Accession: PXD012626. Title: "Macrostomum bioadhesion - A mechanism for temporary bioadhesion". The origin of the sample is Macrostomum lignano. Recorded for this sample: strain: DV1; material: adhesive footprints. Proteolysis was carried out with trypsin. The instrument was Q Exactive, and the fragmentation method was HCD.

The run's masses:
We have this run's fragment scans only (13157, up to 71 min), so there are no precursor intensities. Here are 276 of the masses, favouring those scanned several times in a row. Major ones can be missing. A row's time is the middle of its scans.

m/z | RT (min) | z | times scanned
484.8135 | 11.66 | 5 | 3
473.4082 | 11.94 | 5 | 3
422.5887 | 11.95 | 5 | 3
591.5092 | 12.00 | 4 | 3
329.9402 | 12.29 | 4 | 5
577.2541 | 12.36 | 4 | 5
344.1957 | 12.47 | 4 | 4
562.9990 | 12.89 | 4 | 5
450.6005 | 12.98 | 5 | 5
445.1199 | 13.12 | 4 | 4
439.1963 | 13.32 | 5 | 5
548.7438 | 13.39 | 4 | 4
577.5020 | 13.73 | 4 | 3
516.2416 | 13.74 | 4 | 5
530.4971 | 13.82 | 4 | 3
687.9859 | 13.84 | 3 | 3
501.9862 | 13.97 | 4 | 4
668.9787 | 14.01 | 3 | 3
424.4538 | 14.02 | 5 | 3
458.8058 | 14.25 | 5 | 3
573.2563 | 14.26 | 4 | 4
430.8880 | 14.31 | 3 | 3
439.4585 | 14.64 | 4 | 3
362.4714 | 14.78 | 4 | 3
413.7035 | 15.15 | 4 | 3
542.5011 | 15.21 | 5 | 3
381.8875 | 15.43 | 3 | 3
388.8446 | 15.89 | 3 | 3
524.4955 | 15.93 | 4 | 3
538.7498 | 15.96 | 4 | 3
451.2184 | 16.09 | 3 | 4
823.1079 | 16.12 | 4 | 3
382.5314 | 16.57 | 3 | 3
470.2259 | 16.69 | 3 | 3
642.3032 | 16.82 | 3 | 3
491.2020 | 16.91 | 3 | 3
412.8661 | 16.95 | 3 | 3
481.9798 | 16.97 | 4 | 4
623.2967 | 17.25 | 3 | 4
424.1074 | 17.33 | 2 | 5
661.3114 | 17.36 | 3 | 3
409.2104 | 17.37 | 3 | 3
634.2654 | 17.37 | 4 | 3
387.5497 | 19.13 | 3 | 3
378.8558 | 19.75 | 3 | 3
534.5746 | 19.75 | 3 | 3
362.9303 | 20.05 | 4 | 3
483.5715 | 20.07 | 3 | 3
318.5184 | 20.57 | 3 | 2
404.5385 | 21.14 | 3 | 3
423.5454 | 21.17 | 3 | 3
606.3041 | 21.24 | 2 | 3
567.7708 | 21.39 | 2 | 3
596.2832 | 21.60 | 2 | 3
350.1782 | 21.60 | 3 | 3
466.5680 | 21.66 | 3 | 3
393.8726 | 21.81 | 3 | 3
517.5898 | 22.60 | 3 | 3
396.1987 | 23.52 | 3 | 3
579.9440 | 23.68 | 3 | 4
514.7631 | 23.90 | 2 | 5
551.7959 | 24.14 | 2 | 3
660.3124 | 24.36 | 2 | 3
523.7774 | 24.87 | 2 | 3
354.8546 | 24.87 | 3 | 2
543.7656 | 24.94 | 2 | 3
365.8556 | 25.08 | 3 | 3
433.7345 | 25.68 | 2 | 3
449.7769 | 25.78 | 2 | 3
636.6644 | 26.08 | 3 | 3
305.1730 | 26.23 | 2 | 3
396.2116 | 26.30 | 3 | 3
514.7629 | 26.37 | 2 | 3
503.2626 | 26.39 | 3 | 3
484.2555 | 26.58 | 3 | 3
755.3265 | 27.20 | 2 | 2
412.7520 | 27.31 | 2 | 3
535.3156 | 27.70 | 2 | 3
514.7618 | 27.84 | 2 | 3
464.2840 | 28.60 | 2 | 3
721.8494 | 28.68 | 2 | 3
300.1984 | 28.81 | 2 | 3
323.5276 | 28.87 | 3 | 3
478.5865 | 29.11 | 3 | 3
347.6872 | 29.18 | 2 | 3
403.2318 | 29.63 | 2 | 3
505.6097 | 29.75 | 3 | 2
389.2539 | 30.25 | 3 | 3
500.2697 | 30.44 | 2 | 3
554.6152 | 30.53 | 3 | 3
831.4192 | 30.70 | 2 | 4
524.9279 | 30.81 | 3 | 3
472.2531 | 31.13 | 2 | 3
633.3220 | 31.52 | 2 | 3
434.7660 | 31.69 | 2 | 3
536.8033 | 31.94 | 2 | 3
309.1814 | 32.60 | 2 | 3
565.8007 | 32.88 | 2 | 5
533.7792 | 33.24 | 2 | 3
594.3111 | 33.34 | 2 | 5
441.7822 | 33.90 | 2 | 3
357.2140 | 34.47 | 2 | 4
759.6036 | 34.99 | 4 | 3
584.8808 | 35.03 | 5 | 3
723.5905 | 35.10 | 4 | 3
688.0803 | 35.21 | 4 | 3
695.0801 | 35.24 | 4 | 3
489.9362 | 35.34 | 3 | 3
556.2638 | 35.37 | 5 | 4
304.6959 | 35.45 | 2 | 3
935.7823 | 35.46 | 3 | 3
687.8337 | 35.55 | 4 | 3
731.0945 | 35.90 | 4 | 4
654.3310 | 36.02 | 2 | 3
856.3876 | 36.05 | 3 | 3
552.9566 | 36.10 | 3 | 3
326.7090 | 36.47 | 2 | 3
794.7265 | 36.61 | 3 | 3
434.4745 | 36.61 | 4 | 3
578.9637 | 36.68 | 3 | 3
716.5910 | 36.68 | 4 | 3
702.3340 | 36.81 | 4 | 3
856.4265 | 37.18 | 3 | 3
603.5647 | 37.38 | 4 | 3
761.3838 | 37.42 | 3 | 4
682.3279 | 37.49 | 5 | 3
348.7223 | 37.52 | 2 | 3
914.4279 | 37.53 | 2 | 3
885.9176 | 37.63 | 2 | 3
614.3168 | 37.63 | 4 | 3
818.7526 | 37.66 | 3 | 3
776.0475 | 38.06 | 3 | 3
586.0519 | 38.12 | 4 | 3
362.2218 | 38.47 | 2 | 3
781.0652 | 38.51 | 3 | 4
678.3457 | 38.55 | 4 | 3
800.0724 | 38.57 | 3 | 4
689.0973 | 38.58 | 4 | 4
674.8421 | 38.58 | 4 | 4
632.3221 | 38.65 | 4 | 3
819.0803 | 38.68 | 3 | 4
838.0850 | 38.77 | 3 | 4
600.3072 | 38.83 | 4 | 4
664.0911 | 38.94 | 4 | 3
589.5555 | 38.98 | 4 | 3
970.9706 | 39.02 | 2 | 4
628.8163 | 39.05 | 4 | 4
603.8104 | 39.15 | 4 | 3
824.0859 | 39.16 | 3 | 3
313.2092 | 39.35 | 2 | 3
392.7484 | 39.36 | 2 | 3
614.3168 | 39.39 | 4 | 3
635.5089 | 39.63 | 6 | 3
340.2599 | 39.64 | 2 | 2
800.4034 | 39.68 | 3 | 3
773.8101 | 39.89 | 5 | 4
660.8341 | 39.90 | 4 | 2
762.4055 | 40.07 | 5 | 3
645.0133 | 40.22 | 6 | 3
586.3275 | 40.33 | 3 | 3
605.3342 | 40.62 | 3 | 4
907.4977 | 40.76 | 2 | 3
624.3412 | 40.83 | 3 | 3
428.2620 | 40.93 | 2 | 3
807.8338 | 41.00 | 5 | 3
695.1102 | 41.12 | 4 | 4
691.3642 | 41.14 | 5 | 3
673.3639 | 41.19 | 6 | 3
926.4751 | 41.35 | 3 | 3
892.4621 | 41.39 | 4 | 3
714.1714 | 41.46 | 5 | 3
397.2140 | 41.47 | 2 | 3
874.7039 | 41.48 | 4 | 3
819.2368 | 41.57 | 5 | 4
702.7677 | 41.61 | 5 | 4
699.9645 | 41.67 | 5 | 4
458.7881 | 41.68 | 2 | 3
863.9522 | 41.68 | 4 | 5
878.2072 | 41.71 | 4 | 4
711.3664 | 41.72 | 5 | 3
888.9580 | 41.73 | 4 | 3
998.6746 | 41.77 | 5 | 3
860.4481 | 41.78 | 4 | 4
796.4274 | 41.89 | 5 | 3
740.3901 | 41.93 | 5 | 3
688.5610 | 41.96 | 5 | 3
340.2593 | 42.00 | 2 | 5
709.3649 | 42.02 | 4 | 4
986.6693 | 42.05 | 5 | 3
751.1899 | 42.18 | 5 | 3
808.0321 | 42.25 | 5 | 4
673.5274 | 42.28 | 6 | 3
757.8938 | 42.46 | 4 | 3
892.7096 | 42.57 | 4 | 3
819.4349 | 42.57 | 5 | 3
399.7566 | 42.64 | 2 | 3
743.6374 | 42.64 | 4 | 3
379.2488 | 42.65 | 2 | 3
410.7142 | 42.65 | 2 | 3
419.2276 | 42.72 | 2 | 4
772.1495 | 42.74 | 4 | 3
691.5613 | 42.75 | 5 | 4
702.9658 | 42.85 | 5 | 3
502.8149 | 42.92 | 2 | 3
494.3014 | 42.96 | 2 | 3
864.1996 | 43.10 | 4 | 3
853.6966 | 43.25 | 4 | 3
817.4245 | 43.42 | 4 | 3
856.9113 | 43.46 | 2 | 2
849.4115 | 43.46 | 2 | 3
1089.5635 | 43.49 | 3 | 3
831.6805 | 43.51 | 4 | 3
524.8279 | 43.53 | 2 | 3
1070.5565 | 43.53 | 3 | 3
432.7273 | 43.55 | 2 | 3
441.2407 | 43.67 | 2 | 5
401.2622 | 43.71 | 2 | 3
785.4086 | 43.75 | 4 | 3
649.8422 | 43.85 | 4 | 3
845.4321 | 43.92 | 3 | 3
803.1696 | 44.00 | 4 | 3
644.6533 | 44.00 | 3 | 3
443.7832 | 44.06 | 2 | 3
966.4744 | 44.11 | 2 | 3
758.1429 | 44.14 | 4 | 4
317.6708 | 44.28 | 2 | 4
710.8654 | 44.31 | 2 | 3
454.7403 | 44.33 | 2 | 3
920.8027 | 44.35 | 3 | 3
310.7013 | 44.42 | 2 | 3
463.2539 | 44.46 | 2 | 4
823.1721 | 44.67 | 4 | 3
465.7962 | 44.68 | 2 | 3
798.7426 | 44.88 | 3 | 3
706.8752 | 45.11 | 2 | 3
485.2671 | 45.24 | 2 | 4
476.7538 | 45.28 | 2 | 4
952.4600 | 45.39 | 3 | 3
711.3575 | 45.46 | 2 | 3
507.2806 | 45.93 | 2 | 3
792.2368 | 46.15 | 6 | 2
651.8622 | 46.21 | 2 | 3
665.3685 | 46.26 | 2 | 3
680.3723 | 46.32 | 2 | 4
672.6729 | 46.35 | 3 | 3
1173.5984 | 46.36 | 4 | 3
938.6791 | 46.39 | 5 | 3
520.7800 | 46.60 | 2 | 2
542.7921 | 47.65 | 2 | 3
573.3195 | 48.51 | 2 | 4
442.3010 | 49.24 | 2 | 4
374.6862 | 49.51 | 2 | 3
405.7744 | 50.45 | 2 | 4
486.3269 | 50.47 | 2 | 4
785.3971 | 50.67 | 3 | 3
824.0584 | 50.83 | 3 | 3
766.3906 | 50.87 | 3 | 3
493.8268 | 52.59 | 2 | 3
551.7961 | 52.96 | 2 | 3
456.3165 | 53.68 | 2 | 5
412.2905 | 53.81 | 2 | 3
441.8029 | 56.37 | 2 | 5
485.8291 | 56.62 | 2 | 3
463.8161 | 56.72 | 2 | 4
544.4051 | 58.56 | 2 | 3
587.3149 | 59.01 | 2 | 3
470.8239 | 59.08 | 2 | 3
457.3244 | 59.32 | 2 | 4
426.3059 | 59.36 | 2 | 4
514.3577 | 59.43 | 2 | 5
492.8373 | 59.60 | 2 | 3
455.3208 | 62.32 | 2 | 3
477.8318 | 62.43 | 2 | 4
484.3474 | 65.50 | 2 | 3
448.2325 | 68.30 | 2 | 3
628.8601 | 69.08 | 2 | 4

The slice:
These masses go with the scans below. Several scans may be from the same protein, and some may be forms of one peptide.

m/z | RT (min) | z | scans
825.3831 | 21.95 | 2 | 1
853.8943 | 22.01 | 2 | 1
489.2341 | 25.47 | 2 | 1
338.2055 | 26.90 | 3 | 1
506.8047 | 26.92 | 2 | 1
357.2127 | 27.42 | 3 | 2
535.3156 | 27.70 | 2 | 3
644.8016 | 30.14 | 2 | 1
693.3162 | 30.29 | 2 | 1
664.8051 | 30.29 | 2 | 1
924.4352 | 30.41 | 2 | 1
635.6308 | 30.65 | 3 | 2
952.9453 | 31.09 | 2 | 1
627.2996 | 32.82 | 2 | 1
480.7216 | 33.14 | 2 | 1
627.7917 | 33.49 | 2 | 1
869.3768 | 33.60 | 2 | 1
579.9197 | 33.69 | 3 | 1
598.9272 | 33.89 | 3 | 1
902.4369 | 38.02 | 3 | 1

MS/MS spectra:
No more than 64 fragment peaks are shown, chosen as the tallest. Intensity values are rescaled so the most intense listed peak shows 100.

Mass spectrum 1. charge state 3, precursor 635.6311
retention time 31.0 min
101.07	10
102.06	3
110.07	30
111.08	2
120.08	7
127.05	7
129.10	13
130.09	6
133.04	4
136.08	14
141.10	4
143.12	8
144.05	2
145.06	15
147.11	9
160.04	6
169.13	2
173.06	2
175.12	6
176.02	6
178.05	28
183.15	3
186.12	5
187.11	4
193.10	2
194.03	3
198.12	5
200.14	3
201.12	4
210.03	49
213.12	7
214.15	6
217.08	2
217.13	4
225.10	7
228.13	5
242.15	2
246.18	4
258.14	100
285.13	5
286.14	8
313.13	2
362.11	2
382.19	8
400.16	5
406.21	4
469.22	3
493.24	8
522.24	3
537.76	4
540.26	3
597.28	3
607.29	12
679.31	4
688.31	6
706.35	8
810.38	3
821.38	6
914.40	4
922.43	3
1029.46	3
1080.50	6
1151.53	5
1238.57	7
Peak labels: 147.11 (y1 +K), 246.18 (y2 +V), 406.21 (y3 +C[+57.0215]), 493.24 (y4 +S), 607.29 (y5 +N), 706.35 (y6 +V), 821.38 (y7 +D), 922.43 (y8 +T), 1080.50 (y10 +GT), 1151.53 (y11 +A), 1238.57 (y12 +S), 688.31 (y13++ +H), 810.38 (y15++ +PF), 173.06 (b1 +[+57.0215]-D), 286.14 (b2 +L), 129.10 (y1-H2O), 130.09 (y1-NH3), 679.31 (y13-H2O++), 145.06 (a1), 258.14 (a2), 217.08 (int TD), 225.10 (int HS), 285.13 (int FH), 362.11 (int NSC[+57.0215]), 382.19 (int PFH), 469.22 (int PFHS), 540.26 (int PFHSA), 597.28 (int PFHSAG), 110.07 (Imm-H), 120.08 (Imm-F), 133.04 (Imm-C(cam))
First choice: [+57.0215]-DLPFHSAGTTDVNSC[+57.0215]VK [fairly confident, 85%]; D[+57.0215]LPFHSAGTTDVNSC[+57.0215]VK [doubtful, 5%]
From: WSC domain-containing protein (BOX15_Mlig032065g1, A0A267G580)

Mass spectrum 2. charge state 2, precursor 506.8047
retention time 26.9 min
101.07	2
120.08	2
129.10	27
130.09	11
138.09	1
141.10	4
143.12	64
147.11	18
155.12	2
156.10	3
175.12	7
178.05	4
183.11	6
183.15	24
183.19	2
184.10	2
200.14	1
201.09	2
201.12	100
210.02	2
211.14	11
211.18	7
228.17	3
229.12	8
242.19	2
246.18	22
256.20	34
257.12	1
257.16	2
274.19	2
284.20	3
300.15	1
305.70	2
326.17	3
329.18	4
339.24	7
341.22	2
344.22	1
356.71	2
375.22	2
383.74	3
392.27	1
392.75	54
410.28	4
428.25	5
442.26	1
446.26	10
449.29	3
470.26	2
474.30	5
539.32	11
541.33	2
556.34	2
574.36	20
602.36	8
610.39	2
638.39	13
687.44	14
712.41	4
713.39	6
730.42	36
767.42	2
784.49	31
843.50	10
Peak labels: 147.11 (y1 +K), 246.18 (y2 +V), 375.22 (y3 +E), 446.26 (y4 +A), 574.36 (y5 +K), 687.44 (y6 +L), 344.22 (y6++), 784.49 (y7 +P), 392.75 (y7++), 449.29 (y8++ +L), 229.12 (b2 +DL), 326.17 (b3 +P), 638.39 (b6 +LKA), 767.42 (b7 +E), 129.10 (y1-H2O), 130.09 (y1-NH3), 228.17 (y2-H2O), 428.25 (y4-H2O), 556.34 (y5-H2O), 383.74 (y7-H2O++), 201.12 (a2), 610.39 (a6), 183.15 (int LP-CO), 200.14 (int KA), 201.09 (int AE), 211.14 (int LP), 242.19 (int LK), 300.15 (int AEV), 329.18 (int KAE), 339.24 (int PLK), 410.28 (int PLKA), 442.26 (int LKAE), 539.32 (int PLKAE)
First choice: DLPLKAEVK [confident, 99%]
From: WSC domain-containing protein (BOX15_Mlig032065g1, A0A267G580)

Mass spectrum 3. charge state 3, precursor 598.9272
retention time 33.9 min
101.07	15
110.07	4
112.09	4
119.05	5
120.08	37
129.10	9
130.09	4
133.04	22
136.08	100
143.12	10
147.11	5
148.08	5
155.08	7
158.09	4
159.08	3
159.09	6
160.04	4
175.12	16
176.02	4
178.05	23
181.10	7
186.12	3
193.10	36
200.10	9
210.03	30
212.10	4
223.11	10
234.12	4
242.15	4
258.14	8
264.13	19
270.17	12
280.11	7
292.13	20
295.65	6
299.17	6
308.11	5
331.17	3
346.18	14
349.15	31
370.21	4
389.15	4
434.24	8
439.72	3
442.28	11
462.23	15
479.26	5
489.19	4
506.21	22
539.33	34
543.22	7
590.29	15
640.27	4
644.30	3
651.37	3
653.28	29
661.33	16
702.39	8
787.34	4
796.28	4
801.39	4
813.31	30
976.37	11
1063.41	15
Peak labels: 175.12 (y1 +R), 346.18 (y3 +GN), 506.21 (y4 +C[+57.0215]), 653.28 (y5 +F), 813.31 (y6 +C[+57.0215]), 976.37 (y7 +Y), 1063.41 (y8 +S), 292.13 (b2 +[+57.0215]-YA), 349.15 (b3 +G), 462.23 (b4 +I), 590.29 (b5 +Q), 661.33 (b6 +A), 158.09 (y1-NH3), 489.19 (y4-NH3), 796.28 (y6-NH3), 644.30 (b6-NH3), 801.39 (b8-H2O), 193.10 (a1), 264.13 (a2), 434.24 (a4), 159.08 (int AS), 200.10 (int QA), 242.15 (int IQ), 280.11 (int C[+57.0215]F-CO), 299.17 (int GIQ), 308.11 (int C[+57.0215]F), 370.21 (int AGIQ), 101.07 (Imm-Q), 112.09 (Imm-R-NH3), 120.08 (Imm-F), 133.04 (Imm-C(cam)), 136.08 (Imm-Y)
First choice: [+57.0215]-YAGIQAASYC[+57.0215]FC[+57.0215]GNR [leaning, 70%]
From: WSC domain-containing protein (BOX15_Mlig032065g1, A0A267G580), if the peptide is right

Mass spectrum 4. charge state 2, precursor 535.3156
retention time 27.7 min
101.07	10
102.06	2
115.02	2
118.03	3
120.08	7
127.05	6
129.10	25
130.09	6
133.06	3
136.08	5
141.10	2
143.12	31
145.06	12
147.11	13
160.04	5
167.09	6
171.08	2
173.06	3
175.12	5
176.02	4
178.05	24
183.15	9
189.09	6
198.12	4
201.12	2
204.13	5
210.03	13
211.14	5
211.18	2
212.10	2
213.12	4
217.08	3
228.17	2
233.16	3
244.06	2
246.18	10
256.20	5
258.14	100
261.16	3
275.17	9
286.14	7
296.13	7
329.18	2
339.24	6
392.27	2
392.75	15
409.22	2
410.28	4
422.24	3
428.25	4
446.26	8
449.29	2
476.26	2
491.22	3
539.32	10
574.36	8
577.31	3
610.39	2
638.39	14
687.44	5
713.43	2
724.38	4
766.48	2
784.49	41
Relative to scan 2, this peptide measures about 57.02 Da heavier. Recurring here: scan 2's y1, y2, y4, y5, y6, y7, y7++ and y8++. Moved by the same mass: scan 2's b2 to 286.14.
Peak labels: 147.11 (y1 +K), 246.18 (y2 +V), 446.26 (y4 +AE), 574.36 (y5 +K), 687.44 (y6 +L), 784.49 (y7 +P), 392.75 (y7++), 449.29 (y8++ +L), 173.06 (b1 +[+57.0215]-D), 286.14 (b2 +L), 129.10 (y1-H2O), 130.09 (y1-NH3), 228.17 (y2-H2O), 428.25 (y4-H2O), 766.48 (y7-H2O), 145.06 (a1), 258.14 (a2), 183.15 (int LP-CO), 211.14 (int LP), 329.18 (int KAE), 339.24 (int PLK), 410.28 (int PLKA), 539.32 (int PLKAE), 638.39 (int PLKAEV), 102.06 (Imm-E)
First choice: [+57.0215]-DLPLKAEVK [leaning, 80%]; D[+57.0215]LPLKAEVK [doubtful, 5%]
From: WSC domain-containing protein (BOX15_Mlig032065g1, A0A267G580)

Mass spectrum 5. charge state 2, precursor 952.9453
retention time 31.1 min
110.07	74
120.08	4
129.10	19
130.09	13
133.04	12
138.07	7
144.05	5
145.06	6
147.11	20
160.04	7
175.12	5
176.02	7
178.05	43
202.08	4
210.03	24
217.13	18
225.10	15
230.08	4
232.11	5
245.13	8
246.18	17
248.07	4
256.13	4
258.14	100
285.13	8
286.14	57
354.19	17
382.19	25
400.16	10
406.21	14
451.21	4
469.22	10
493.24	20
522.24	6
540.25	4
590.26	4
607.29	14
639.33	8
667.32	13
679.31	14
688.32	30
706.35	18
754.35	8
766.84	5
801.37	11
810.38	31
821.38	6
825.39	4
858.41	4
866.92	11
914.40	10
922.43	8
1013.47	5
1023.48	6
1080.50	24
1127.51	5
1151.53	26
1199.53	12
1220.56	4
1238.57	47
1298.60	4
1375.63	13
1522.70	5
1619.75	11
Same neutral mass as scan 1, in a different charge state and at about the same time. Shared peaks include that scan's y6, y7, y8, y10, y11, y12, y13++ and y15++.
Peak labels: 147.11 (y1 +K), 246.18 (y2 +V), 406.21 (y3 +C[+57.0215]), 493.24 (y4 +S), 607.29 (y5 +N), 706.35 (y6 +V), 821.38 (y7 +D), 922.43 (y8 +T), 1023.48 (y9 +T), 1080.50 (y10 +G), 1151.53 (y11 +A), 1238.57 (y12 +S), 1375.63 (y13 +H), 688.32 (y13++), 1522.70 (y14 +F), 1619.75 (y15 +P), 810.38 (y15++), 866.92 (y16++ +L), 286.14 (b2 +[+57.0215]-DL), 667.32 (b5 +PFH), 754.35 (b6 +S), 825.39 (b7 +A), 1199.53 (b11), 1298.60 (b12 +V), 129.10 (y1-H2O), 130.09 (y1-NH3), 590.26 (y5-NH3), 1220.56 (y12-H2O), 679.31 (y13-H2O++), 801.37 (y15-H2O++), 858.41 (y16-NH3++), 145.06 (a1), 258.14 (a2), 639.33 (a5), 202.08 (int NS), 217.13 (int PF-CO), 225.10 (int HS), 245.13 (int PF), 248.07 (int SC[+57.0215]), 285.13 (int FH), 382.19 (int PFH), 469.22 (int PFHS), 540.25 (int PFHSA), 110.07 (Imm-H), 120.08 (Imm-F), 133.04 (Imm-C(cam))
First choice: [+57.0215]-DLPFHSAGTTDVNSC[+57.0215]VK [leaning, 80%]; D[+57.0215]LPFHSAGTTDVNSC[+57.0215]VK [doubtful, 10%]
From: WSC domain-containing protein (BOX15_Mlig032065g1, A0A267G580)

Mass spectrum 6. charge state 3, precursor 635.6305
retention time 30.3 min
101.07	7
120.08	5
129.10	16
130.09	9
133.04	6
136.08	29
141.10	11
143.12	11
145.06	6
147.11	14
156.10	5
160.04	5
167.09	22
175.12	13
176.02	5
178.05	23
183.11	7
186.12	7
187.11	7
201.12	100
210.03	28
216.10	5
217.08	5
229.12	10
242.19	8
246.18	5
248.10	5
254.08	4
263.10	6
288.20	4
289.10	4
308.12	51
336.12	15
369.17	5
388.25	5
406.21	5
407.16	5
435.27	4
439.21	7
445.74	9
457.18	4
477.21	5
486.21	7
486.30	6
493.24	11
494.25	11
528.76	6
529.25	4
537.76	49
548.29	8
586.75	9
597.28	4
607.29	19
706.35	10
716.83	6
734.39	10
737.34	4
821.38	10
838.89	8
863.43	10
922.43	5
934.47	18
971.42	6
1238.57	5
Same precursor as scan 1. A modification may sit on another residue here, which would move the fragments between the two sites. Recurring here: that scan's y2, y3, y4, y5, y6, y7, y8 and y12.
Peak labels: 147.11 (y1 +K), 246.18 (y2 +V), 406.21 (y3 +C[+57.0215]), 493.24 (y4 +S), 607.29 (y5 +N), 706.35 (y6 +V), 821.38 (y7 +D), 922.43 (y8 +T), 1238.57 (y12), 716.83 (y13++ +H[+57.0215]), 838.89 (y15++ +PF), 229.12 (b2 +DL), 129.10 (y1-H2O), 130.09 (y1-NH3), 201.12 (a2), 216.10 (int SAG), 439.21 (int PFH[+57.0215]), 597.28 (int PFH[+57.0215]SA), 120.08 (Imm-F), 133.04 (Imm-C(cam))
First choice: DLPFH[+57.0215]SAGTTDVNSC[+57.0215]VK [fairly confident, 90%]
From: WSC domain-containing protein (BOX15_Mlig032065g1, A0A267G580)

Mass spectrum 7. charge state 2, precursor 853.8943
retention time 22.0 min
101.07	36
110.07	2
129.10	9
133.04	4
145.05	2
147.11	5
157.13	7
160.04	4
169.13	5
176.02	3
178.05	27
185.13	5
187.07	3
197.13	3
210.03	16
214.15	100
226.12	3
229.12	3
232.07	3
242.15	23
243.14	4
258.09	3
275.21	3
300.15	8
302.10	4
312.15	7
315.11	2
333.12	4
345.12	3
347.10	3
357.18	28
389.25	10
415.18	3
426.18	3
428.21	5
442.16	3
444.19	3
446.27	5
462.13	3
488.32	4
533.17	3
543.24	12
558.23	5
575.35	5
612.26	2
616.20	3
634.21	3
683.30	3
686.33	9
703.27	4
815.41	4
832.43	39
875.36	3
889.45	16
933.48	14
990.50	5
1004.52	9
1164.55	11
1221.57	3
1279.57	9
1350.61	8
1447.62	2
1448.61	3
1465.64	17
Peak labels: 147.11 (y1 +K), 275.21 (y2 +K), 389.25 (y3 +N), 488.32 (y4 +V), 575.35 (y5 +S), 832.43 (y7 +PC[+57.0215]), 933.48 (y8 +T), 1004.52 (y9 +A), 1164.55 (y10 +C[+57.0215]), 1279.57 (y11 +D), 1350.61 (y12 +A), 1465.64 (y13 +D), 242.15 (b2 +[+57.0215]-AL), 357.18 (b3 +D), 428.21 (b4 +A), 543.24 (b5 +D), 703.27 (b6 +C[+57.0215]), 875.36 (b8 +AT), 129.10 (y1-H2O), 815.41 (y7-NH3), 1447.62 (y13-H2O), 1448.61 (y13-NH3), 101.07 (a1), 214.15 (a2), 187.07 (int DA), 229.12 (int LD), 232.07 (int C[+57.0215]A), 243.14 (int NK), 258.09 (int PC[+57.0215]), 300.15 (int LDA), 302.10 (int DAD), 315.11 (int C[+57.0215]AT-H2O), 333.12 (int C[+57.0215]AT), 345.12 (int PC[+57.0215]S), 347.10 (int ADC[+57.0215]), 415.18 (int LDAD), 444.19 (int PC[+57.0215]SV), 462.13 (int DADC[+57.0215]), 558.23 (int PC[+57.0215]SVN), 686.33 (int PC[+57.0215]SVNK), 133.04 (Imm-C(cam))
First choice: [+57.0215]-ALDADC[+57.0215]ATPC[+57.0215]SVNKK [leaning, 70%]
From: WSC domain-containing protein (BOX15_Mlig032065g1, A0A267G580), if the peptide is right

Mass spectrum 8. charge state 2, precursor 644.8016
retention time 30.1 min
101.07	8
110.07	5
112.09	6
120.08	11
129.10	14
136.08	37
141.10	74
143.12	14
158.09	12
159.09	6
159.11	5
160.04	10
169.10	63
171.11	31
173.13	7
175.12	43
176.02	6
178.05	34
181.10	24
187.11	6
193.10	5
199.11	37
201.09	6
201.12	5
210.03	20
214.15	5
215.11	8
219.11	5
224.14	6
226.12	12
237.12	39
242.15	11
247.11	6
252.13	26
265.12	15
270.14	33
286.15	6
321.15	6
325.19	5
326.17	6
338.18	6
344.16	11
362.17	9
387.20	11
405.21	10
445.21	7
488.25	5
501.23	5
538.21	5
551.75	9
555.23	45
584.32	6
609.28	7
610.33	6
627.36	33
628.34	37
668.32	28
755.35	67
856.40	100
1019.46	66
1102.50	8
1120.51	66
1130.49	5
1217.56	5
Peak labels: 175.12 (y1 +R), 338.18 (y2 +Y), 555.23 (y4 +GC[+57.0215]), 668.32 (y5 +L), 755.35 (y6 +S), 856.40 (y7 +T), 1019.46 (y8 +Y), 1120.51 (y9 +T), 1217.56 (y10 +P), 609.28 (y10++), 169.10 (b2 +AP), 270.14 (b3 +T), 158.09 (y1-NH3), 321.15 (y2-NH3), 538.21 (y4-NH3), 501.23 (y8-H2O++), 1102.50 (y9-H2O), 551.75 (y9-H2O++), 252.13 (b3-H2O), 141.10 (a2), 242.15 (a3), 143.12 (int LG-CO), 171.11 (int LG), 173.13 (int SL-CO), 181.10 (int PT-H2O), 199.11 (int PT), 201.12 (int SL), 237.12 (int TY-CO), 247.11 (int TY-H2O), 265.12 (int TY), 344.16 (int PTY-H2O), 362.17 (int PTY), 112.09 (Imm-R-NH3), 136.08 (Imm-Y)
First choice: APTYTSLGC[+57.0215]YR [confident, 99%]
From: WSC domain-containing protein (BOX15_Mlig032065g1, A0A267G580)

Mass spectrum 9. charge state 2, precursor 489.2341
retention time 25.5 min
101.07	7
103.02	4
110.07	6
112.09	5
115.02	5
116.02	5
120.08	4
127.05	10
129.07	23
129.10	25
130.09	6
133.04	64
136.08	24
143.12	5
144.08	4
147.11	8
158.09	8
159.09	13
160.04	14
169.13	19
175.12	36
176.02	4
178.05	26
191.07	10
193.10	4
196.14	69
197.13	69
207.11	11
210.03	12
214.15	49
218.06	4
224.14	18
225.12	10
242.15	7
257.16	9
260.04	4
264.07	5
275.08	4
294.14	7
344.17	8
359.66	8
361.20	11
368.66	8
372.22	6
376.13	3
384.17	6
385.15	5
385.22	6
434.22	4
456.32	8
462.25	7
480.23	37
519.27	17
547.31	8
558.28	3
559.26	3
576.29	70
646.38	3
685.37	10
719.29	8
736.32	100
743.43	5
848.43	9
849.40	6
Peak labels: 175.12 (y1 +R), 361.20 (y2 +W), 462.25 (y3 +T), 519.27 (y4 +G), 576.29 (y5 +G), 736.32 (y6 +C[+57.0215]), 368.66 (y6++), 849.40 (y7 +I), 242.15 (b2 +QI), 158.09 (y1-NH3), 344.17 (y2-NH3), 558.28 (y5-H2O), 559.26 (y5-NH3), 719.29 (y6-NH3), 359.66 (y6-H2O++), 224.14 (b2-H2O), 225.12 (b2-NH3), 384.17 (b3-H2O), 385.15 (b3-NH3), 101.07 (a1), 214.15 (a2), 480.23 (prec-H2O++), 218.06 (int C[+57.0215]G), 275.08 (int C[+57.0215]GG), 376.13 (int C[+57.0215]GGT), 112.09 (Imm-R-NH3), 133.04 (Imm-C(cam)), 159.09 (Imm-W)
First choice: QIC[+57.0215]GGTWR [confident, 99%]
From: WSC domain-containing protein (BOX15_Mlig032065g1, A0A267G580)

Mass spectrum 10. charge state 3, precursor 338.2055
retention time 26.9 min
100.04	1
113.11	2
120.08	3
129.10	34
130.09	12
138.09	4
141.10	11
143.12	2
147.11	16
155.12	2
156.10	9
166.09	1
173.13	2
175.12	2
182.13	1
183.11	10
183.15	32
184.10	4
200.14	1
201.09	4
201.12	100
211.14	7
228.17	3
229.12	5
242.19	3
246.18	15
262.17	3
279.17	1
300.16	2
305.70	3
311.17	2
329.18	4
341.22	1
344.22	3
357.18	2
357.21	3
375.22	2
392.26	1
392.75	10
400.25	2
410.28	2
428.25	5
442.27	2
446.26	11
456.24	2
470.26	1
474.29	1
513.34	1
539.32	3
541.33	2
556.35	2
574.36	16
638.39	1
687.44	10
Same neutral mass as scan 2, in a different charge state and at about the same time. Shared peaks include that scan's y1, y2, y3, y4, y5, y6, y6++ and y7++.
Peak labels: 147.11 (y1 +K), 246.18 (y2 +V), 375.22 (y3 +E), 446.26 (y4 +A), 574.36 (y5 +K), 687.44 (y6 +L), 344.22 (y6++), 392.75 (y7++ +P), 262.17 (y7+++), 229.12 (b2 +DL), 638.39 (b6), 129.10 (y1-H2O), 130.09 (y1-NH3), 228.17 (y2-H2O), 357.21 (y3-H2O), 428.25 (y4-H2O), 556.35 (y5-H2O), 279.17 (y5-NH3++), 201.12 (a2), 183.15 (int LP-CO), 200.14 (int KA), 201.09 (int AE), 211.14 (int LP), 242.19 (int LK), 300.16 (int AEV), 311.17 (int KAE-H2O), 329.18 (int KAE), 410.28 (int PLKA), 442.27 (int LKAE), 539.32 (int PLKAE)
First choice: DLPLKAEVK [confident, 99%]
From: WSC domain-containing protein (BOX15_Mlig032065g1, A0A267G580)

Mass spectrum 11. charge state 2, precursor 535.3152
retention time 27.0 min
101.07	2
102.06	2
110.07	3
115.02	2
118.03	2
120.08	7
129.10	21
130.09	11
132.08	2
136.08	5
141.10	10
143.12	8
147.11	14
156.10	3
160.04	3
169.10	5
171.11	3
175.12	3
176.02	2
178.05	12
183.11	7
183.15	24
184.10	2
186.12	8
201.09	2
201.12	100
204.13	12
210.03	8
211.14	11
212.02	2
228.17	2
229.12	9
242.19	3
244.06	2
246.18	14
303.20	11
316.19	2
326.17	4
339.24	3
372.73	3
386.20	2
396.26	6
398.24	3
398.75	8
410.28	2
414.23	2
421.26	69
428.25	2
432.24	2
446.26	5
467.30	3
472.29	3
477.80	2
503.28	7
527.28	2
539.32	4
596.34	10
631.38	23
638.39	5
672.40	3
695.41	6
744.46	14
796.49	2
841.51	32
Compared with scan 2, this peptide measures about 57.02 Da heavier. Recurring here: that scan's b2, b3, b6, y1 and y2. Moved by the same mass, divided by the ion's charge: that scan's y3 to 432.24, y4 to 503.28, y5 to 631.38, y6 to 744.46, y6++ to 372.73.
Peak labels: 147.11 (y1 +K), 246.18 (y2 +V), 432.24 (y3 +E[+57.0215]), 503.28 (y4 +A), 631.38 (y5 +K), 316.19 (y5++), 744.46 (y6 +L), 372.73 (y6++), 841.51 (y7 +P), 421.26 (y7++), 477.80 (y8++ +L), 229.12 (b2 +DL), 326.17 (b3 +P), 638.39 (b6 +LKA), 129.10 (y1-H2O), 130.09 (y1-NH3), 228.17 (y2-H2O), 414.23 (y3-H2O), 201.12 (a2), 183.15 (int LP-CO), 211.14 (int LP), 242.19 (int LK), 339.24 (int PLK), 386.20 (int KAE[+57.0215]), 410.28 (int PLKA), 596.34 (int PLKAE[+57.0215]), 695.41 (int PLKAE[+57.0215]V)
First choice: DLPLKAE[+57.0215]VK [leaning, 65%]; DLPLK[+57.0215]AEVK [doubtful, 10%]
From: WSC domain-containing protein (BOX15_Mlig032065g1, A0A267G580), if the peptide is right

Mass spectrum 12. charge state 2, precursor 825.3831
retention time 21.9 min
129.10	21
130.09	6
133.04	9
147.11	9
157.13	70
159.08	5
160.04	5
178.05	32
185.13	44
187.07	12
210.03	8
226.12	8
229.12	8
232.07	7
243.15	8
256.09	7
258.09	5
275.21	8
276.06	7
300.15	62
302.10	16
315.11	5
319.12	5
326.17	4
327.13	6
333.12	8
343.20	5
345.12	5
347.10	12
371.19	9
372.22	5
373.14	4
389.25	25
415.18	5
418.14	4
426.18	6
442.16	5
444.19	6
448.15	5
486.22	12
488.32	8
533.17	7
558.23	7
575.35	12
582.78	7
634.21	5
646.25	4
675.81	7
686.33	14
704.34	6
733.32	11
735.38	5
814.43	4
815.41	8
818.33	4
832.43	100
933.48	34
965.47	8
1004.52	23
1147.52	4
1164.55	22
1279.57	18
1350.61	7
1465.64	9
Peak labels: 147.11 (y1 +K), 275.21 (y2 +K), 389.25 (y3 +N), 488.32 (y4 +V), 575.35 (y5 +S), 735.38 (y6 +C[+57.0215]), 832.43 (y7 +P), 933.48 (y8 +T), 1004.52 (y9 +A), 1164.55 (y10 +C[+57.0215]), 582.78 (y10++), 1279.57 (y11 +D), 1350.61 (y12 +A), 675.81 (y12++), 1465.64 (y13 +D), 733.32 (y13++), 185.13 (b2 +AL), 300.15 (b3 +D), 371.19 (b4 +A), 486.22 (b5 +D), 646.25 (b6 +C[+57.0215]), 818.33 (b8 +AT), 129.10 (y1-H2O), 130.09 (y1-NH3), 372.22 (y3-NH3), 814.43 (y7-H2O), 815.41 (y7-NH3), 1147.52 (y10-NH3), 157.13 (a2), 343.20 (a4), 159.08 (int DA-CO), 187.07 (int DA), 229.12 (int LD), 232.07 (int C[+57.0215]A), 243.15 (int NK), 258.09 (int PC[+57.0215]), 276.06 (int DC[+57.0215]), 302.10 (int DAD), 315.11 (int C[+57.0215]AT-H2O), 333.12 (int C[+57.0215]AT), 345.12 (int PC[+57.0215]S), 347.10 (int ADC[+57.0215]), 415.18 (int LDAD), 418.14 (int ADC[+57.0215]A), 444.19 (int PC[+57.0215]SV), 448.15 (int DC[+57.0215]AT), 558.23 (int PC[+57.0215]SVN), 686.33 (int PC[+57.0215]SVNK), 133.04 (Imm-C(cam))
First choice: ALDADC[+57.0215]ATPC[+57.0215]SVNKK [confident, 99%]
From: WSC domain-containing protein (BOX15_Mlig032065g1, A0A267G580)

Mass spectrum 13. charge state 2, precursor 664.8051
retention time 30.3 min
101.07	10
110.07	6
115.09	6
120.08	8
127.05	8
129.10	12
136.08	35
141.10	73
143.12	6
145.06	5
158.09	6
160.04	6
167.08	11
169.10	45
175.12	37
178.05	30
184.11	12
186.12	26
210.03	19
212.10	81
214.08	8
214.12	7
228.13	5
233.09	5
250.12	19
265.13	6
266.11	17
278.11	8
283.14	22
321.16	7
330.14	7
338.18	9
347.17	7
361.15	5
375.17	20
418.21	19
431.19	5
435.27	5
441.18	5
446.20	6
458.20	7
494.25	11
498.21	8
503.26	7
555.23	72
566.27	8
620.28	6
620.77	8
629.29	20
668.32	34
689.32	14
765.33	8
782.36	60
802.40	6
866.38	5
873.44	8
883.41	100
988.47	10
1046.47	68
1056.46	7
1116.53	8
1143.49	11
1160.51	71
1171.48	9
Peak labels: 175.12 (y1 +R), 338.18 (y2 +Y), 498.21 (y3 +C[+57.0215]), 555.23 (y4 +G), 668.32 (y5 +L), 782.36 (y6 +N), 883.41 (y7 +T), 1046.47 (y8 +Y), 1160.51 (y9 +N), 629.29 (y10++ +P), 169.10 (b2 +AP), 283.14 (b3 +N), 446.20 (b4 +Y), 158.09 (y1-NH3), 321.16 (y2-NH3), 765.33 (y6-NH3), 866.38 (y7-NH3), 1143.49 (y9-NH3), 620.28 (y10-H2O++), 620.77 (y10-NH3++), 265.13 (b3-H2O), 266.11 (b3-NH3), 141.10 (a2), 418.21 (a4), 184.11 (int PN-CO), 212.10 (int PN), 228.13 (int NL), 250.12 (int NY-CO), 278.11 (int NY), 375.17 (int PNY), 136.08 (Imm-Y)
First choice: APNYTNLGC[+57.0215]YR [confident, 99%]
From: a variant or close relative of WSC domain-containing protein (BOX15_Mlig032065g1, A0A267G580)
Likely interfering peptide: NVQDAIADAEQR/2 at m/z 665.32, with 214.12 (b2), 503.26 (y4), 689.32 (y6), 802.40 (y7), 873.44 (y8), 988.47 (y9), 1116.53 (y10)

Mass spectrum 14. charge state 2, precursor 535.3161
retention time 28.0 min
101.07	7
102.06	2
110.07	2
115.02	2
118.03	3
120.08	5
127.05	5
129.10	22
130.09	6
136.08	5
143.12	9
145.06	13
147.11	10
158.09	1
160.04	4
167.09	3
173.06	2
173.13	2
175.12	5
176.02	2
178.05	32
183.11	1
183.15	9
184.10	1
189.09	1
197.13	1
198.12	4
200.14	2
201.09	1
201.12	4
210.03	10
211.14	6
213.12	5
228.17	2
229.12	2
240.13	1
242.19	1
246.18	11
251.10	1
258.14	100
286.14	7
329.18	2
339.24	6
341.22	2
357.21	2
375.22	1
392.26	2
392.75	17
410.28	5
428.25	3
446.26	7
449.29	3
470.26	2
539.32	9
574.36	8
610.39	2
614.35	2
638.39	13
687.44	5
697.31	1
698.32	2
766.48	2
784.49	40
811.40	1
Against scan 2, the neutral mass is about 57.02 Da heavier. Shared peaks include that scan's y2, y3, y4, y5, y6, y7, y7++ and y8++. Shifted by that mass: that scan's b2 to 286.14.
Peak labels: 147.11 (y1 +K), 246.18 (y2 +V), 375.22 (y3 +E), 446.26 (y4 +A), 574.36 (y5 +K), 687.44 (y6 +L), 784.49 (y7 +P), 392.75 (y7++), 449.29 (y8++ +L), 173.06 (b1 +[+57.0215]-D), 286.14 (b2 +L), 129.10 (y1-H2O), 130.09 (y1-NH3), 228.17 (y2-H2O), 357.21 (y3-H2O), 428.25 (y4-H2O), 766.48 (y7-H2O), 145.06 (a1), 258.14 (a2), 183.15 (int LP-CO), 200.14 (int KA), 201.09 (int AE), 201.12 (int EV-CO), 211.14 (int LP), 229.12 (int EV), 242.19 (int LK), 329.18 (int KAE), 339.24 (int PLK), 410.28 (int PLKA), 539.32 (int PLKAE), 638.39 (int PLKAEV), 102.06 (Imm-E)
First choice: [+57.0215]-DLPLKAEVK [fairly confident, 85%]
From: WSC domain-containing protein (BOX15_Mlig032065g1, A0A267G580)

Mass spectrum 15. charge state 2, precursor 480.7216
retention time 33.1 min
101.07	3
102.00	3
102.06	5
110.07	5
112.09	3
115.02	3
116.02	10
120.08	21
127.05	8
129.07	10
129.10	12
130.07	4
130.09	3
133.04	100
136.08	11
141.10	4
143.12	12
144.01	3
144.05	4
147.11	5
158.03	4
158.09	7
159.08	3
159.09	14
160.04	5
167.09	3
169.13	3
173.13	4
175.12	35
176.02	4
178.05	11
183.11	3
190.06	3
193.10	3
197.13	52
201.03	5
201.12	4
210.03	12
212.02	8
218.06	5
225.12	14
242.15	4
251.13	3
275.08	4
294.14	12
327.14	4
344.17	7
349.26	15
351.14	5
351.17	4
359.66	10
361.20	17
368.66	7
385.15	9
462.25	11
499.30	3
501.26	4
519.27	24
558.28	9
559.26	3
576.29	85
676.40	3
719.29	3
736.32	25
Compared with scan 9, this peptide measures about 17.02 Da lighter. Shared peaks include that scan's y1, y2, y3, y4, y5, y6 and y6++. Shifted by that mass: scan 9's b2 to 225.12.
Peak labels: 175.12 (y1 +R), 361.20 (y2 +W), 462.25 (y3 +T), 519.27 (y4 +G), 576.29 (y5 +G), 736.32 (y6 +C[+57.0215]), 368.66 (y6++), 225.12 (b2 +[-17.0265]-QI), 385.15 (b3 +C[+57.0215]), 158.09 (y1-NH3), 344.17 (y2-NH3), 501.26 (y4-H2O), 251.13 (y4-H2O++), 558.28 (y5-H2O), 559.26 (y5-NH3), 719.29 (y6-NH3), 359.66 (y6-H2O++), 197.13 (a2), 159.08 (int GT), 190.06 (int C[+57.0215]G-CO), 218.06 (int C[+57.0215]G), 275.08 (int C[+57.0215]GG), 101.07 (Imm-Q), 112.09 (Imm-R-NH3), 133.04 (Imm-C(cam)), 159.09 (Imm-W)
First choice: [-17.0265]-QIC[+57.0215]GGTWR [confident, 99%]
From: WSC domain-containing protein (BOX15_Mlig032065g1, A0A267G580)

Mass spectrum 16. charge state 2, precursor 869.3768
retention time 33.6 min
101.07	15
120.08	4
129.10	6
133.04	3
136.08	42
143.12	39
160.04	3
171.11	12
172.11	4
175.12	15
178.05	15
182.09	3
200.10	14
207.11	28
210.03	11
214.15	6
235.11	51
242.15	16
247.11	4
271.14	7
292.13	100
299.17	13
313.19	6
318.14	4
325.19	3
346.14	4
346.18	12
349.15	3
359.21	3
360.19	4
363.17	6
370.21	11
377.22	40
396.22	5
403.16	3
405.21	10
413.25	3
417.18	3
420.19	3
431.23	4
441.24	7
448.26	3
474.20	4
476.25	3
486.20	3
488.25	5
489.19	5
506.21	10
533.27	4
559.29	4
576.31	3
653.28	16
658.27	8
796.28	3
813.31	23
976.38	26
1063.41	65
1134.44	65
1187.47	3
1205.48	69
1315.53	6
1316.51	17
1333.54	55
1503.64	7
Peak labels: 175.12 (y1 +R), 346.18 (y3 +GN), 506.21 (y4 +C[+57.0215]), 653.28 (y5 +F), 813.31 (y6 +C[+57.0215]), 976.38 (y7 +Y), 1063.41 (y8 +S), 1134.44 (y9 +A), 1205.48 (y10 +A), 1333.54 (y11 +Q), 1503.64 (y13 +GI), 235.11 (b2 +YA), 292.13 (b3 +G), 405.21 (b4 +I), 533.27 (b5 +Q), 489.19 (y4-NH3), 796.28 (y6-NH3), 1187.47 (y10-H2O), 1315.53 (y11-H2O), 1316.51 (y11-NH3), 658.27 (y11-H2O++), 207.11 (a2), 377.22 (a4), 143.12 (int GI-CO), 171.11 (int GI), 172.11 (int QA-CO), 200.10 (int QA), 214.15 (int IQ-CO), 242.15 (int IQ), 271.14 (int QAA), 299.17 (int GIQ), 313.19 (int IQA), 370.21 (int AGIQ), 101.07 (Imm-Q), 120.08 (Imm-F), 133.04 (Imm-C(cam)), 136.08 (Imm-Y)
First choice: YAGIQAASYC[+57.0215]FC[+57.0215]GNR [confident, 99%]
From: WSC domain-containing protein (BOX15_Mlig032065g1, A0A267G580)

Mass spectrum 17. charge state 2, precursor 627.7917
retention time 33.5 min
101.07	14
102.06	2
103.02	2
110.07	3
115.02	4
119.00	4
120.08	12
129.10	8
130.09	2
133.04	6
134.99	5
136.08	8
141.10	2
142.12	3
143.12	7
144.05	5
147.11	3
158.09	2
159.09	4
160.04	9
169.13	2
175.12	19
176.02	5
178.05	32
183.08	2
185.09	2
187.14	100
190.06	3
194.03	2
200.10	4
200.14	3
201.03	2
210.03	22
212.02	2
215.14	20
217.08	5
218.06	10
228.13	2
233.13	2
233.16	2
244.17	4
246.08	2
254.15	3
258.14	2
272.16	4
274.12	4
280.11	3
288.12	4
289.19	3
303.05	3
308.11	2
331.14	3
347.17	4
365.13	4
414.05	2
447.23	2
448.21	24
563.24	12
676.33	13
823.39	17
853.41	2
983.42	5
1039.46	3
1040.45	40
Peak labels: 175.12 (y1 +R), 347.17 (y3 +GD), 448.21 (y4 +T), 563.24 (y5 +D), 676.33 (y6 +I), 823.39 (y7 +F), 983.42 (y8 +C[+57.0215]), 1040.45 (y9 +G), 215.14 (b2 +TL), 272.16 (b3 +G), 158.09 (y1-NH3), 254.15 (b3-H2O), 187.14 (a2), 244.17 (a3), 190.06 (int GC[+57.0215]-CO), 217.08 (int DT), 218.06 (int GC[+57.0215]), 280.11 (int C[+57.0215]F-CO), 308.11 (int C[+57.0215]F), 331.14 (int LGC[+57.0215]), 365.13 (int GC[+57.0215]F), 120.08 (Imm-F), 133.04 (Imm-C(cam))
First choice: TLGC[+57.0215]FIDTGDR [confident, 99%]
From: WSC domain-containing protein (BOX15_Mlig032065g1, A0A267G580)

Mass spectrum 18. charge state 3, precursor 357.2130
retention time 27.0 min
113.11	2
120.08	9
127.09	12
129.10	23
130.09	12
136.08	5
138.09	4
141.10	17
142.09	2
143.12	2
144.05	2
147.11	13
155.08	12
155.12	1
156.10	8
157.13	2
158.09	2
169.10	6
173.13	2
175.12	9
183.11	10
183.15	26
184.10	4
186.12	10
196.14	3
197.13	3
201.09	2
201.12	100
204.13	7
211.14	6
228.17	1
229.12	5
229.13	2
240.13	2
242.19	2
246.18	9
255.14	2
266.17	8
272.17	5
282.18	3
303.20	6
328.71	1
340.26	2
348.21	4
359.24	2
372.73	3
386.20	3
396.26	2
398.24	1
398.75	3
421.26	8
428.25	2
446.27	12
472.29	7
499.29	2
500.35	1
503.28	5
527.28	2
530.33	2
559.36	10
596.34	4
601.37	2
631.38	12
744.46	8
Against scan 2, the neutral mass is about 57.02 Da heavier. Recurring here: scan 2's b2, y1 and y2. Shifted by that mass, divided by the ion's charge: scan 2's y4 to 503.28, y5 to 631.38, y6 to 744.46, y6++ to 372.73, y7++ to 421.26.
Peak labels: 147.11 (y1 +K), 246.18 (y2 +V), 503.28 (y4 +AE[+57.0215]), 631.38 (y5 +K), 744.46 (y6 +L), 372.73 (y6++), 421.26 (y7++ +P), 229.12 (b2 +DL), 129.10 (y1-H2O), 130.09 (y1-NH3), 228.17 (y2-H2O), 201.12 (a2), 386.20 (int KAE[+57.0215]), 499.29 (int LKAE[+57.0215]), 596.34 (int PLKAE[+57.0215])
First choice: DLPLKAE[+57.0215]VK [tentative, 60%]; DLPLK[+57.0215]AEVK [doubtful, 10%]
From: WSC domain-containing protein (BOX15_Mlig032065g1, A0A267G580), if the peptide is right

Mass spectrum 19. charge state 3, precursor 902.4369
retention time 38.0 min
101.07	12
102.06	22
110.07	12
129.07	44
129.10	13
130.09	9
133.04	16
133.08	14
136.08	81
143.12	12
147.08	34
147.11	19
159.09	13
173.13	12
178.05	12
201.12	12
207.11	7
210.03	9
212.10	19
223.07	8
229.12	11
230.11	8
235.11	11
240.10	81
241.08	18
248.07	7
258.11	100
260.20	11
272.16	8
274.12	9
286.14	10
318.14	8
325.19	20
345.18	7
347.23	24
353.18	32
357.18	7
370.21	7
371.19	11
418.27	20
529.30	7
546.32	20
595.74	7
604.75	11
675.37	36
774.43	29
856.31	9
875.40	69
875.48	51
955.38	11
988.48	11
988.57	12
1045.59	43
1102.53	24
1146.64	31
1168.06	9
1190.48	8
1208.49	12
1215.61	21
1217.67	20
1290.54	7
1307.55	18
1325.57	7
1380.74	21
Peak labels: 147.11 (y1 +K), 260.20 (y2 +L), 347.23 (y3 +S), 418.27 (y4 +A), 546.32 (y5 +Q), 675.37 (y6 +E), 774.43 (y7 +V), 875.48 (y8 +T), 988.57 (y9 +L), 1045.59 (y10 +G), 1146.64 (y11 +T), 1217.67 (y12 +A), 1380.74 (y13 +Y), 1168.06 (y22++), 258.11 (b2 +EQ), 371.19 (b3 +I), 1325.57 (b12), 129.10 (y1-H2O), 130.09 (y1-NH3), 201.12 (y4-NH3++), 529.30 (y5-NH3), 240.10 (b2-H2O), 241.08 (b2-NH3), 353.18 (b3-H2O), 1208.49 (b11-H2O), 604.75 (b11-H2O++), 1307.55 (b12-H2O), 102.06 (a1), 230.11 (a2), 207.11 (int YA-CO), 229.12 (int VE), 235.11 (int YA), 272.16 (int TGL), 274.12 (int IC[+57.0215]), 357.18 (int VEQ), 101.07 (Imm-Q), 110.07 (Imm-H), 133.04 (Imm-C(cam)), 136.08 (Imm-Y), 159.09 (Imm-W)
First choice: EQIC[+57.0215]GGGWHNSVYATGLTVEQASLK [confident, 99%]
From: WSC domain-containing protein (BOX15_Mlig032065g1, A0A267G580)

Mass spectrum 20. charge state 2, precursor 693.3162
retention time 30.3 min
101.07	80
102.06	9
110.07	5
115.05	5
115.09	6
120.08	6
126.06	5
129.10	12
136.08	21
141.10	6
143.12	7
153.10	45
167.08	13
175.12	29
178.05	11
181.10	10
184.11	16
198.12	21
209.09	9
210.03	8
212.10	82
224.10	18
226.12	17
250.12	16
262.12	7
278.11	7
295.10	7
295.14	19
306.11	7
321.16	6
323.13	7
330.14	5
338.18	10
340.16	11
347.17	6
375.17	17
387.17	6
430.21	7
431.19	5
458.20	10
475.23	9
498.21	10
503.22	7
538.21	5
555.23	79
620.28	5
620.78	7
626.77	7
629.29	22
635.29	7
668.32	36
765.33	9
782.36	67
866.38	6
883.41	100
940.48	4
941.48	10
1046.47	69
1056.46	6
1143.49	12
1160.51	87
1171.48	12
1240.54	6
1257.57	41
Compared with scan 13, this peptide measures about 57.02 Da heavier. The peaks in common include scan 13's y3, y4, y5, y6, y7, y8, y9 and y10++. Moved by the same mass: that scan's b2 to 226.12, b3 to 340.16, b4 to 503.22.
Peak labels: 175.12 (y1 +R), 338.18 (y2 +Y), 498.21 (y3 +C[+57.0215]), 555.23 (y4 +G), 668.32 (y5 +L), 782.36 (y6 +N), 883.41 (y7 +T), 1046.47 (y8 +Y), 1160.51 (y9 +N), 1257.57 (y10 +P), 629.29 (y10++), 226.12 (b2 +[+57.0215]-AP), 340.16 (b3 +N), 503.22 (b4 +Y), 321.16 (y2-NH3), 538.21 (y4-NH3), 765.33 (y6-NH3), 866.38 (y7-NH3), 1143.49 (y9-NH3), 1240.54 (y10-NH3), 620.28 (y10-H2O++), 620.78 (y10-NH3++), 323.13 (b3-NH3), 101.07 (a1), 198.12 (a2), 475.23 (a4), 184.11 (int PN-CO), 212.10 (int PN), 250.12 (int NY-CO), 278.11 (int NY), 375.17 (int PNY), 136.08 (Imm-Y)
First choice: [+57.0215]-APNYTNLGC[+57.0215]YR [leaning, 80%]
From: a variant or close relative of WSC domain-containing protein (BOX15_Mlig032065g1, A0A267G580), if the peptide is right

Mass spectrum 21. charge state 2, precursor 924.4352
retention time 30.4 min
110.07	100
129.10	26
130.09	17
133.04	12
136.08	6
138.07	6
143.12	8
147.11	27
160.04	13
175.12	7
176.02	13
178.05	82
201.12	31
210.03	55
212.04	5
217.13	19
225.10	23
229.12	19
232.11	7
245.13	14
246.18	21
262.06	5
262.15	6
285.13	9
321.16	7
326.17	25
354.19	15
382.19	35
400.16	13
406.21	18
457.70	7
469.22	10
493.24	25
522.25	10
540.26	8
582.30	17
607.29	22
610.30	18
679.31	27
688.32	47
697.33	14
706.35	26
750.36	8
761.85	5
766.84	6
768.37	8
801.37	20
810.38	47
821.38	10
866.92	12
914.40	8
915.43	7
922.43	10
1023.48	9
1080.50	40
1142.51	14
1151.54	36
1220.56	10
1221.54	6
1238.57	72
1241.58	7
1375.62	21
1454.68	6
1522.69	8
Relative to scan 6, the neutral mass is about 57.01 Da lighter. Shared peaks include that scan's y2, y3, y4, y5, y6, y7, y8 and y12. Shifted by that mass, divided by the ion's charge: scan 6's y13++ to 688.32, y15++ to 810.38.
Peak labels: 147.11 (y1 +K), 246.18 (y2 +V), 406.21 (y3 +C[+57.0215]), 493.24 (y4 +S), 607.29 (y5 +N), 706.35 (y6 +V), 821.38 (y7 +D), 922.43 (y8 +T), 1023.48 (y9 +T), 1080.50 (y10 +G), 1151.54 (y11 +A), 1238.57 (y12 +S), 1375.62 (y13 +H), 688.32 (y13++), 1522.69 (y14 +F), 761.85 (y14++), 810.38 (y15++ +P), 866.92 (y16++ +L), 229.12 (b2 +DL), 326.17 (b3 +P), 610.30 (b5 +FH), 697.33 (b6 +S), 768.37 (b7 +A), 1142.51 (b11), 1241.58 (b12 +V), 129.10 (y1-H2O), 130.09 (y1-NH3), 1220.56 (y12-H2O), 1221.54 (y12-NH3), 801.37 (y15-H2O++), 679.31 (b6-H2O), 750.36 (b7-H2O), 201.12 (a2), 582.30 (a5), 915.43 (prec-H2O++), 217.13 (int PF-CO), 225.10 (int HS), 245.13 (int PF), 285.13 (int FH), 382.19 (int PFH), 469.22 (int PFHS), 540.26 (int PFHSA), 110.07 (Imm-H), 133.04 (Imm-C(cam))
First choice: DLPFHSAGTTDVNSC[+57.0215]VK [confident, 99%]
From: WSC domain-containing protein (BOX15_Mlig032065g1, A0A267G580)

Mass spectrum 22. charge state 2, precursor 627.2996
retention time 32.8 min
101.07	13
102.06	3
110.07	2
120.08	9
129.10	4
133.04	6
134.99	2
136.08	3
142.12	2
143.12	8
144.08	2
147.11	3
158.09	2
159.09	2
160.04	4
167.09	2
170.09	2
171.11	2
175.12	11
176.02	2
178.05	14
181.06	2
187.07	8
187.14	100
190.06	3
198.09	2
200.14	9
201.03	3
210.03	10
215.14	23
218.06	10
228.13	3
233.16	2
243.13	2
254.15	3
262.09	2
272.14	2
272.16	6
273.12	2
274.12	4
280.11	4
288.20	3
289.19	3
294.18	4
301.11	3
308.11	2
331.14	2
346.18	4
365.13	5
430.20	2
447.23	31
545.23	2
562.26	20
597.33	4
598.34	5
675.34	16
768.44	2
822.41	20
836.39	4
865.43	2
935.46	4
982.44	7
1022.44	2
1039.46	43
Peak labels: 175.12 (y1 +R), 346.18 (y3 +GN), 447.23 (y4 +T), 562.26 (y5 +D), 675.34 (y6 +I), 822.41 (y7 +F), 982.44 (y8 +C[+57.0215]), 1039.46 (y9 +G), 215.14 (b2 +TL), 272.16 (b3 +G), 158.09 (y1-NH3), 272.14 (y2-NH3), 430.20 (y4-NH3), 545.23 (y5-NH3), 273.12 (y5-NH3++), 1022.44 (y9-NH3), 254.15 (b3-H2O), 187.14 (a2), 143.12 (int LG-CO), 171.11 (int LG), 190.06 (int GC[+57.0215]-CO), 218.06 (int GC[+57.0215]), 280.11 (int C[+57.0215]F-CO), 308.11 (int C[+57.0215]F), 331.14 (int LGC[+57.0215]), 365.13 (int GC[+57.0215]F), 120.08 (Imm-F), 133.04 (Imm-C(cam))
First choice: TLGC[+57.0215]FIDTGNR [confident, 99%]
From: a variant or close relative of WSC domain-containing protein (BOX15_Mlig032065g1, A0A267G580)

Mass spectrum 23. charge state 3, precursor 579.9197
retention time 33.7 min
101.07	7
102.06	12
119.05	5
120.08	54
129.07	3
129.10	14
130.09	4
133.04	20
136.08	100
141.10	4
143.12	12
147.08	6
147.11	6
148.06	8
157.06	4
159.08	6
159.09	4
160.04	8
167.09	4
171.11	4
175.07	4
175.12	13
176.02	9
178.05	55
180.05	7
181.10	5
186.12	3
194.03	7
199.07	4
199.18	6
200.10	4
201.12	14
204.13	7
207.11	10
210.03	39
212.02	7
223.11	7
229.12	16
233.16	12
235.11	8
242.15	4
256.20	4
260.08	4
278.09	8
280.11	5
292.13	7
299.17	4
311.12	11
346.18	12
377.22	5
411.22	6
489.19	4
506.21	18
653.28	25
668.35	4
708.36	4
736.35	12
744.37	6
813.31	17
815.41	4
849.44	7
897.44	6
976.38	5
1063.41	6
The same neutral mass as scan 16, in a different charge state and at about the same time. Shared peaks include scan 16's b3, y1, y3, y4, y5, y6, y7 and y8.
Peak labels: 175.12 (y1 +R), 346.18 (y3 +GN), 506.21 (y4 +C[+57.0215]), 653.28 (y5 +F), 813.31 (y6 +C[+57.0215]), 976.38 (y7 +Y), 1063.41 (y8 +S), 235.11 (b2 +YA), 292.13 (b3 +G), 489.19 (y4-NH3), 744.37 (b8-H2O), 207.11 (a2), 129.07 (int AG), 143.12 (int GI-CO), 159.08 (int AS), 171.11 (int GI), 200.10 (int QA), 242.15 (int IQ), 299.17 (int GIQ), 101.07 (Imm-Q), 120.08 (Imm-F), 133.04 (Imm-C(cam)), 136.08 (Imm-Y)
First choice: YAGIQAASYC[+57.0215]FC[+57.0215]GNR [confident, 99%]
From: WSC domain-containing protein (BOX15_Mlig032065g1, A0A267G580)

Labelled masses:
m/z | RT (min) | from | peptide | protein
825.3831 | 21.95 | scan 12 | ALDADC[+57.0215]ATPC[+57.0215]SVNKK | WSC domain-containing protein (A0A267G580)
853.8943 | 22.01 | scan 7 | [+57.0215]-ALDADC[+57.0215]ATPC[+57.0215]SVNKK (uncertain) | WSC domain-containing protein (A0A267G580), if the peptide is right
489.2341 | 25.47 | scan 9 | QIC[+57.0215]GGTWR | WSC domain-containing protein (A0A267G580)
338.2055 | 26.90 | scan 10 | DLPLKAEVK | WSC domain-containing protein (A0A267G580)
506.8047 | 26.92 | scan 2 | DLPLKAEVK | WSC domain-containing protein (A0A267G580)
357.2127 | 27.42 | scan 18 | DLPLKAE[+57.0215]VK (uncertain) | WSC domain-containing protein (A0A267G580), if the peptide is right
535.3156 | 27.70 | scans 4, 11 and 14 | [+57.0215]-DLPLKAEVK | WSC domain-containing protein (A0A267G580)
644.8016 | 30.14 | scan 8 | APTYTSLGC[+57.0215]YR | WSC domain-containing protein (A0A267G580)
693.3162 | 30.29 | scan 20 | [+57.0215]-APNYTNLGC[+57.0215]YR (uncertain) | a variant or close relative of WSC domain-containing protein (A0A267G580), if the peptide is right
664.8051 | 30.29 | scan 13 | APNYTNLGC[+57.0215]YR | a variant or close relative of WSC domain-containing protein (A0A267G580)
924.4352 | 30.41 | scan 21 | DLPFHSAGTTDVNSC[+57.0215]VK | WSC domain-containing protein (A0A267G580)
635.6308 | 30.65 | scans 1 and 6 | DLPFH[+57.0215]SAGTTDVNSC[+57.0215]VK | WSC domain-containing protein (A0A267G580)
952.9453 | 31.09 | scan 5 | [+57.0215]-DLPFHSAGTTDVNSC[+57.0215]VK (site uncertain) | WSC domain-containing protein (A0A267G580)
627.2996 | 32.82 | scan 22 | TLGC[+57.0215]FIDTGNR | a variant or close relative of WSC domain-containing protein (A0A267G580)
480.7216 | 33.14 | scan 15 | [-17.0265]-QIC[+57.0215]GGTWR | WSC domain-containing protein (A0A267G580)
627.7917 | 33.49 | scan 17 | TLGC[+57.0215]FIDTGDR | WSC domain-containing protein (A0A267G580)
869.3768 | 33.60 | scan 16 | YAGIQAASYC[+57.0215]FC[+57.0215]GNR | WSC domain-containing protein (A0A267G580)
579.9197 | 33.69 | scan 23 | YAGIQAASYC[+57.0215]FC[+57.0215]GNR | WSC domain-containing protein (A0A267G580)
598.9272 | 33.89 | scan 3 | [+57.0215]-YAGIQAASYC[+57.0215]FC[+57.0215]GNR (uncertain) | WSC domain-containing protein (A0A267G580), if the peptide is right
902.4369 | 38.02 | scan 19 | EQIC[+57.0215]GGGWHNSVYATGLTVEQASLK | WSC domain-containing protein (A0A267G580)

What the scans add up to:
- Scans 1, 2, 4, 5, 6, 8, 9, 10, 12, 13, 14, 15, 16, 17, 19, 21, 22 and 23: 10 peptides of WSC domain-containing protein (BOX15_Mlig032065g1, A0A267G580) or of its close relatives. Scans 3, 7, 11, 18 and 20 may belong here too.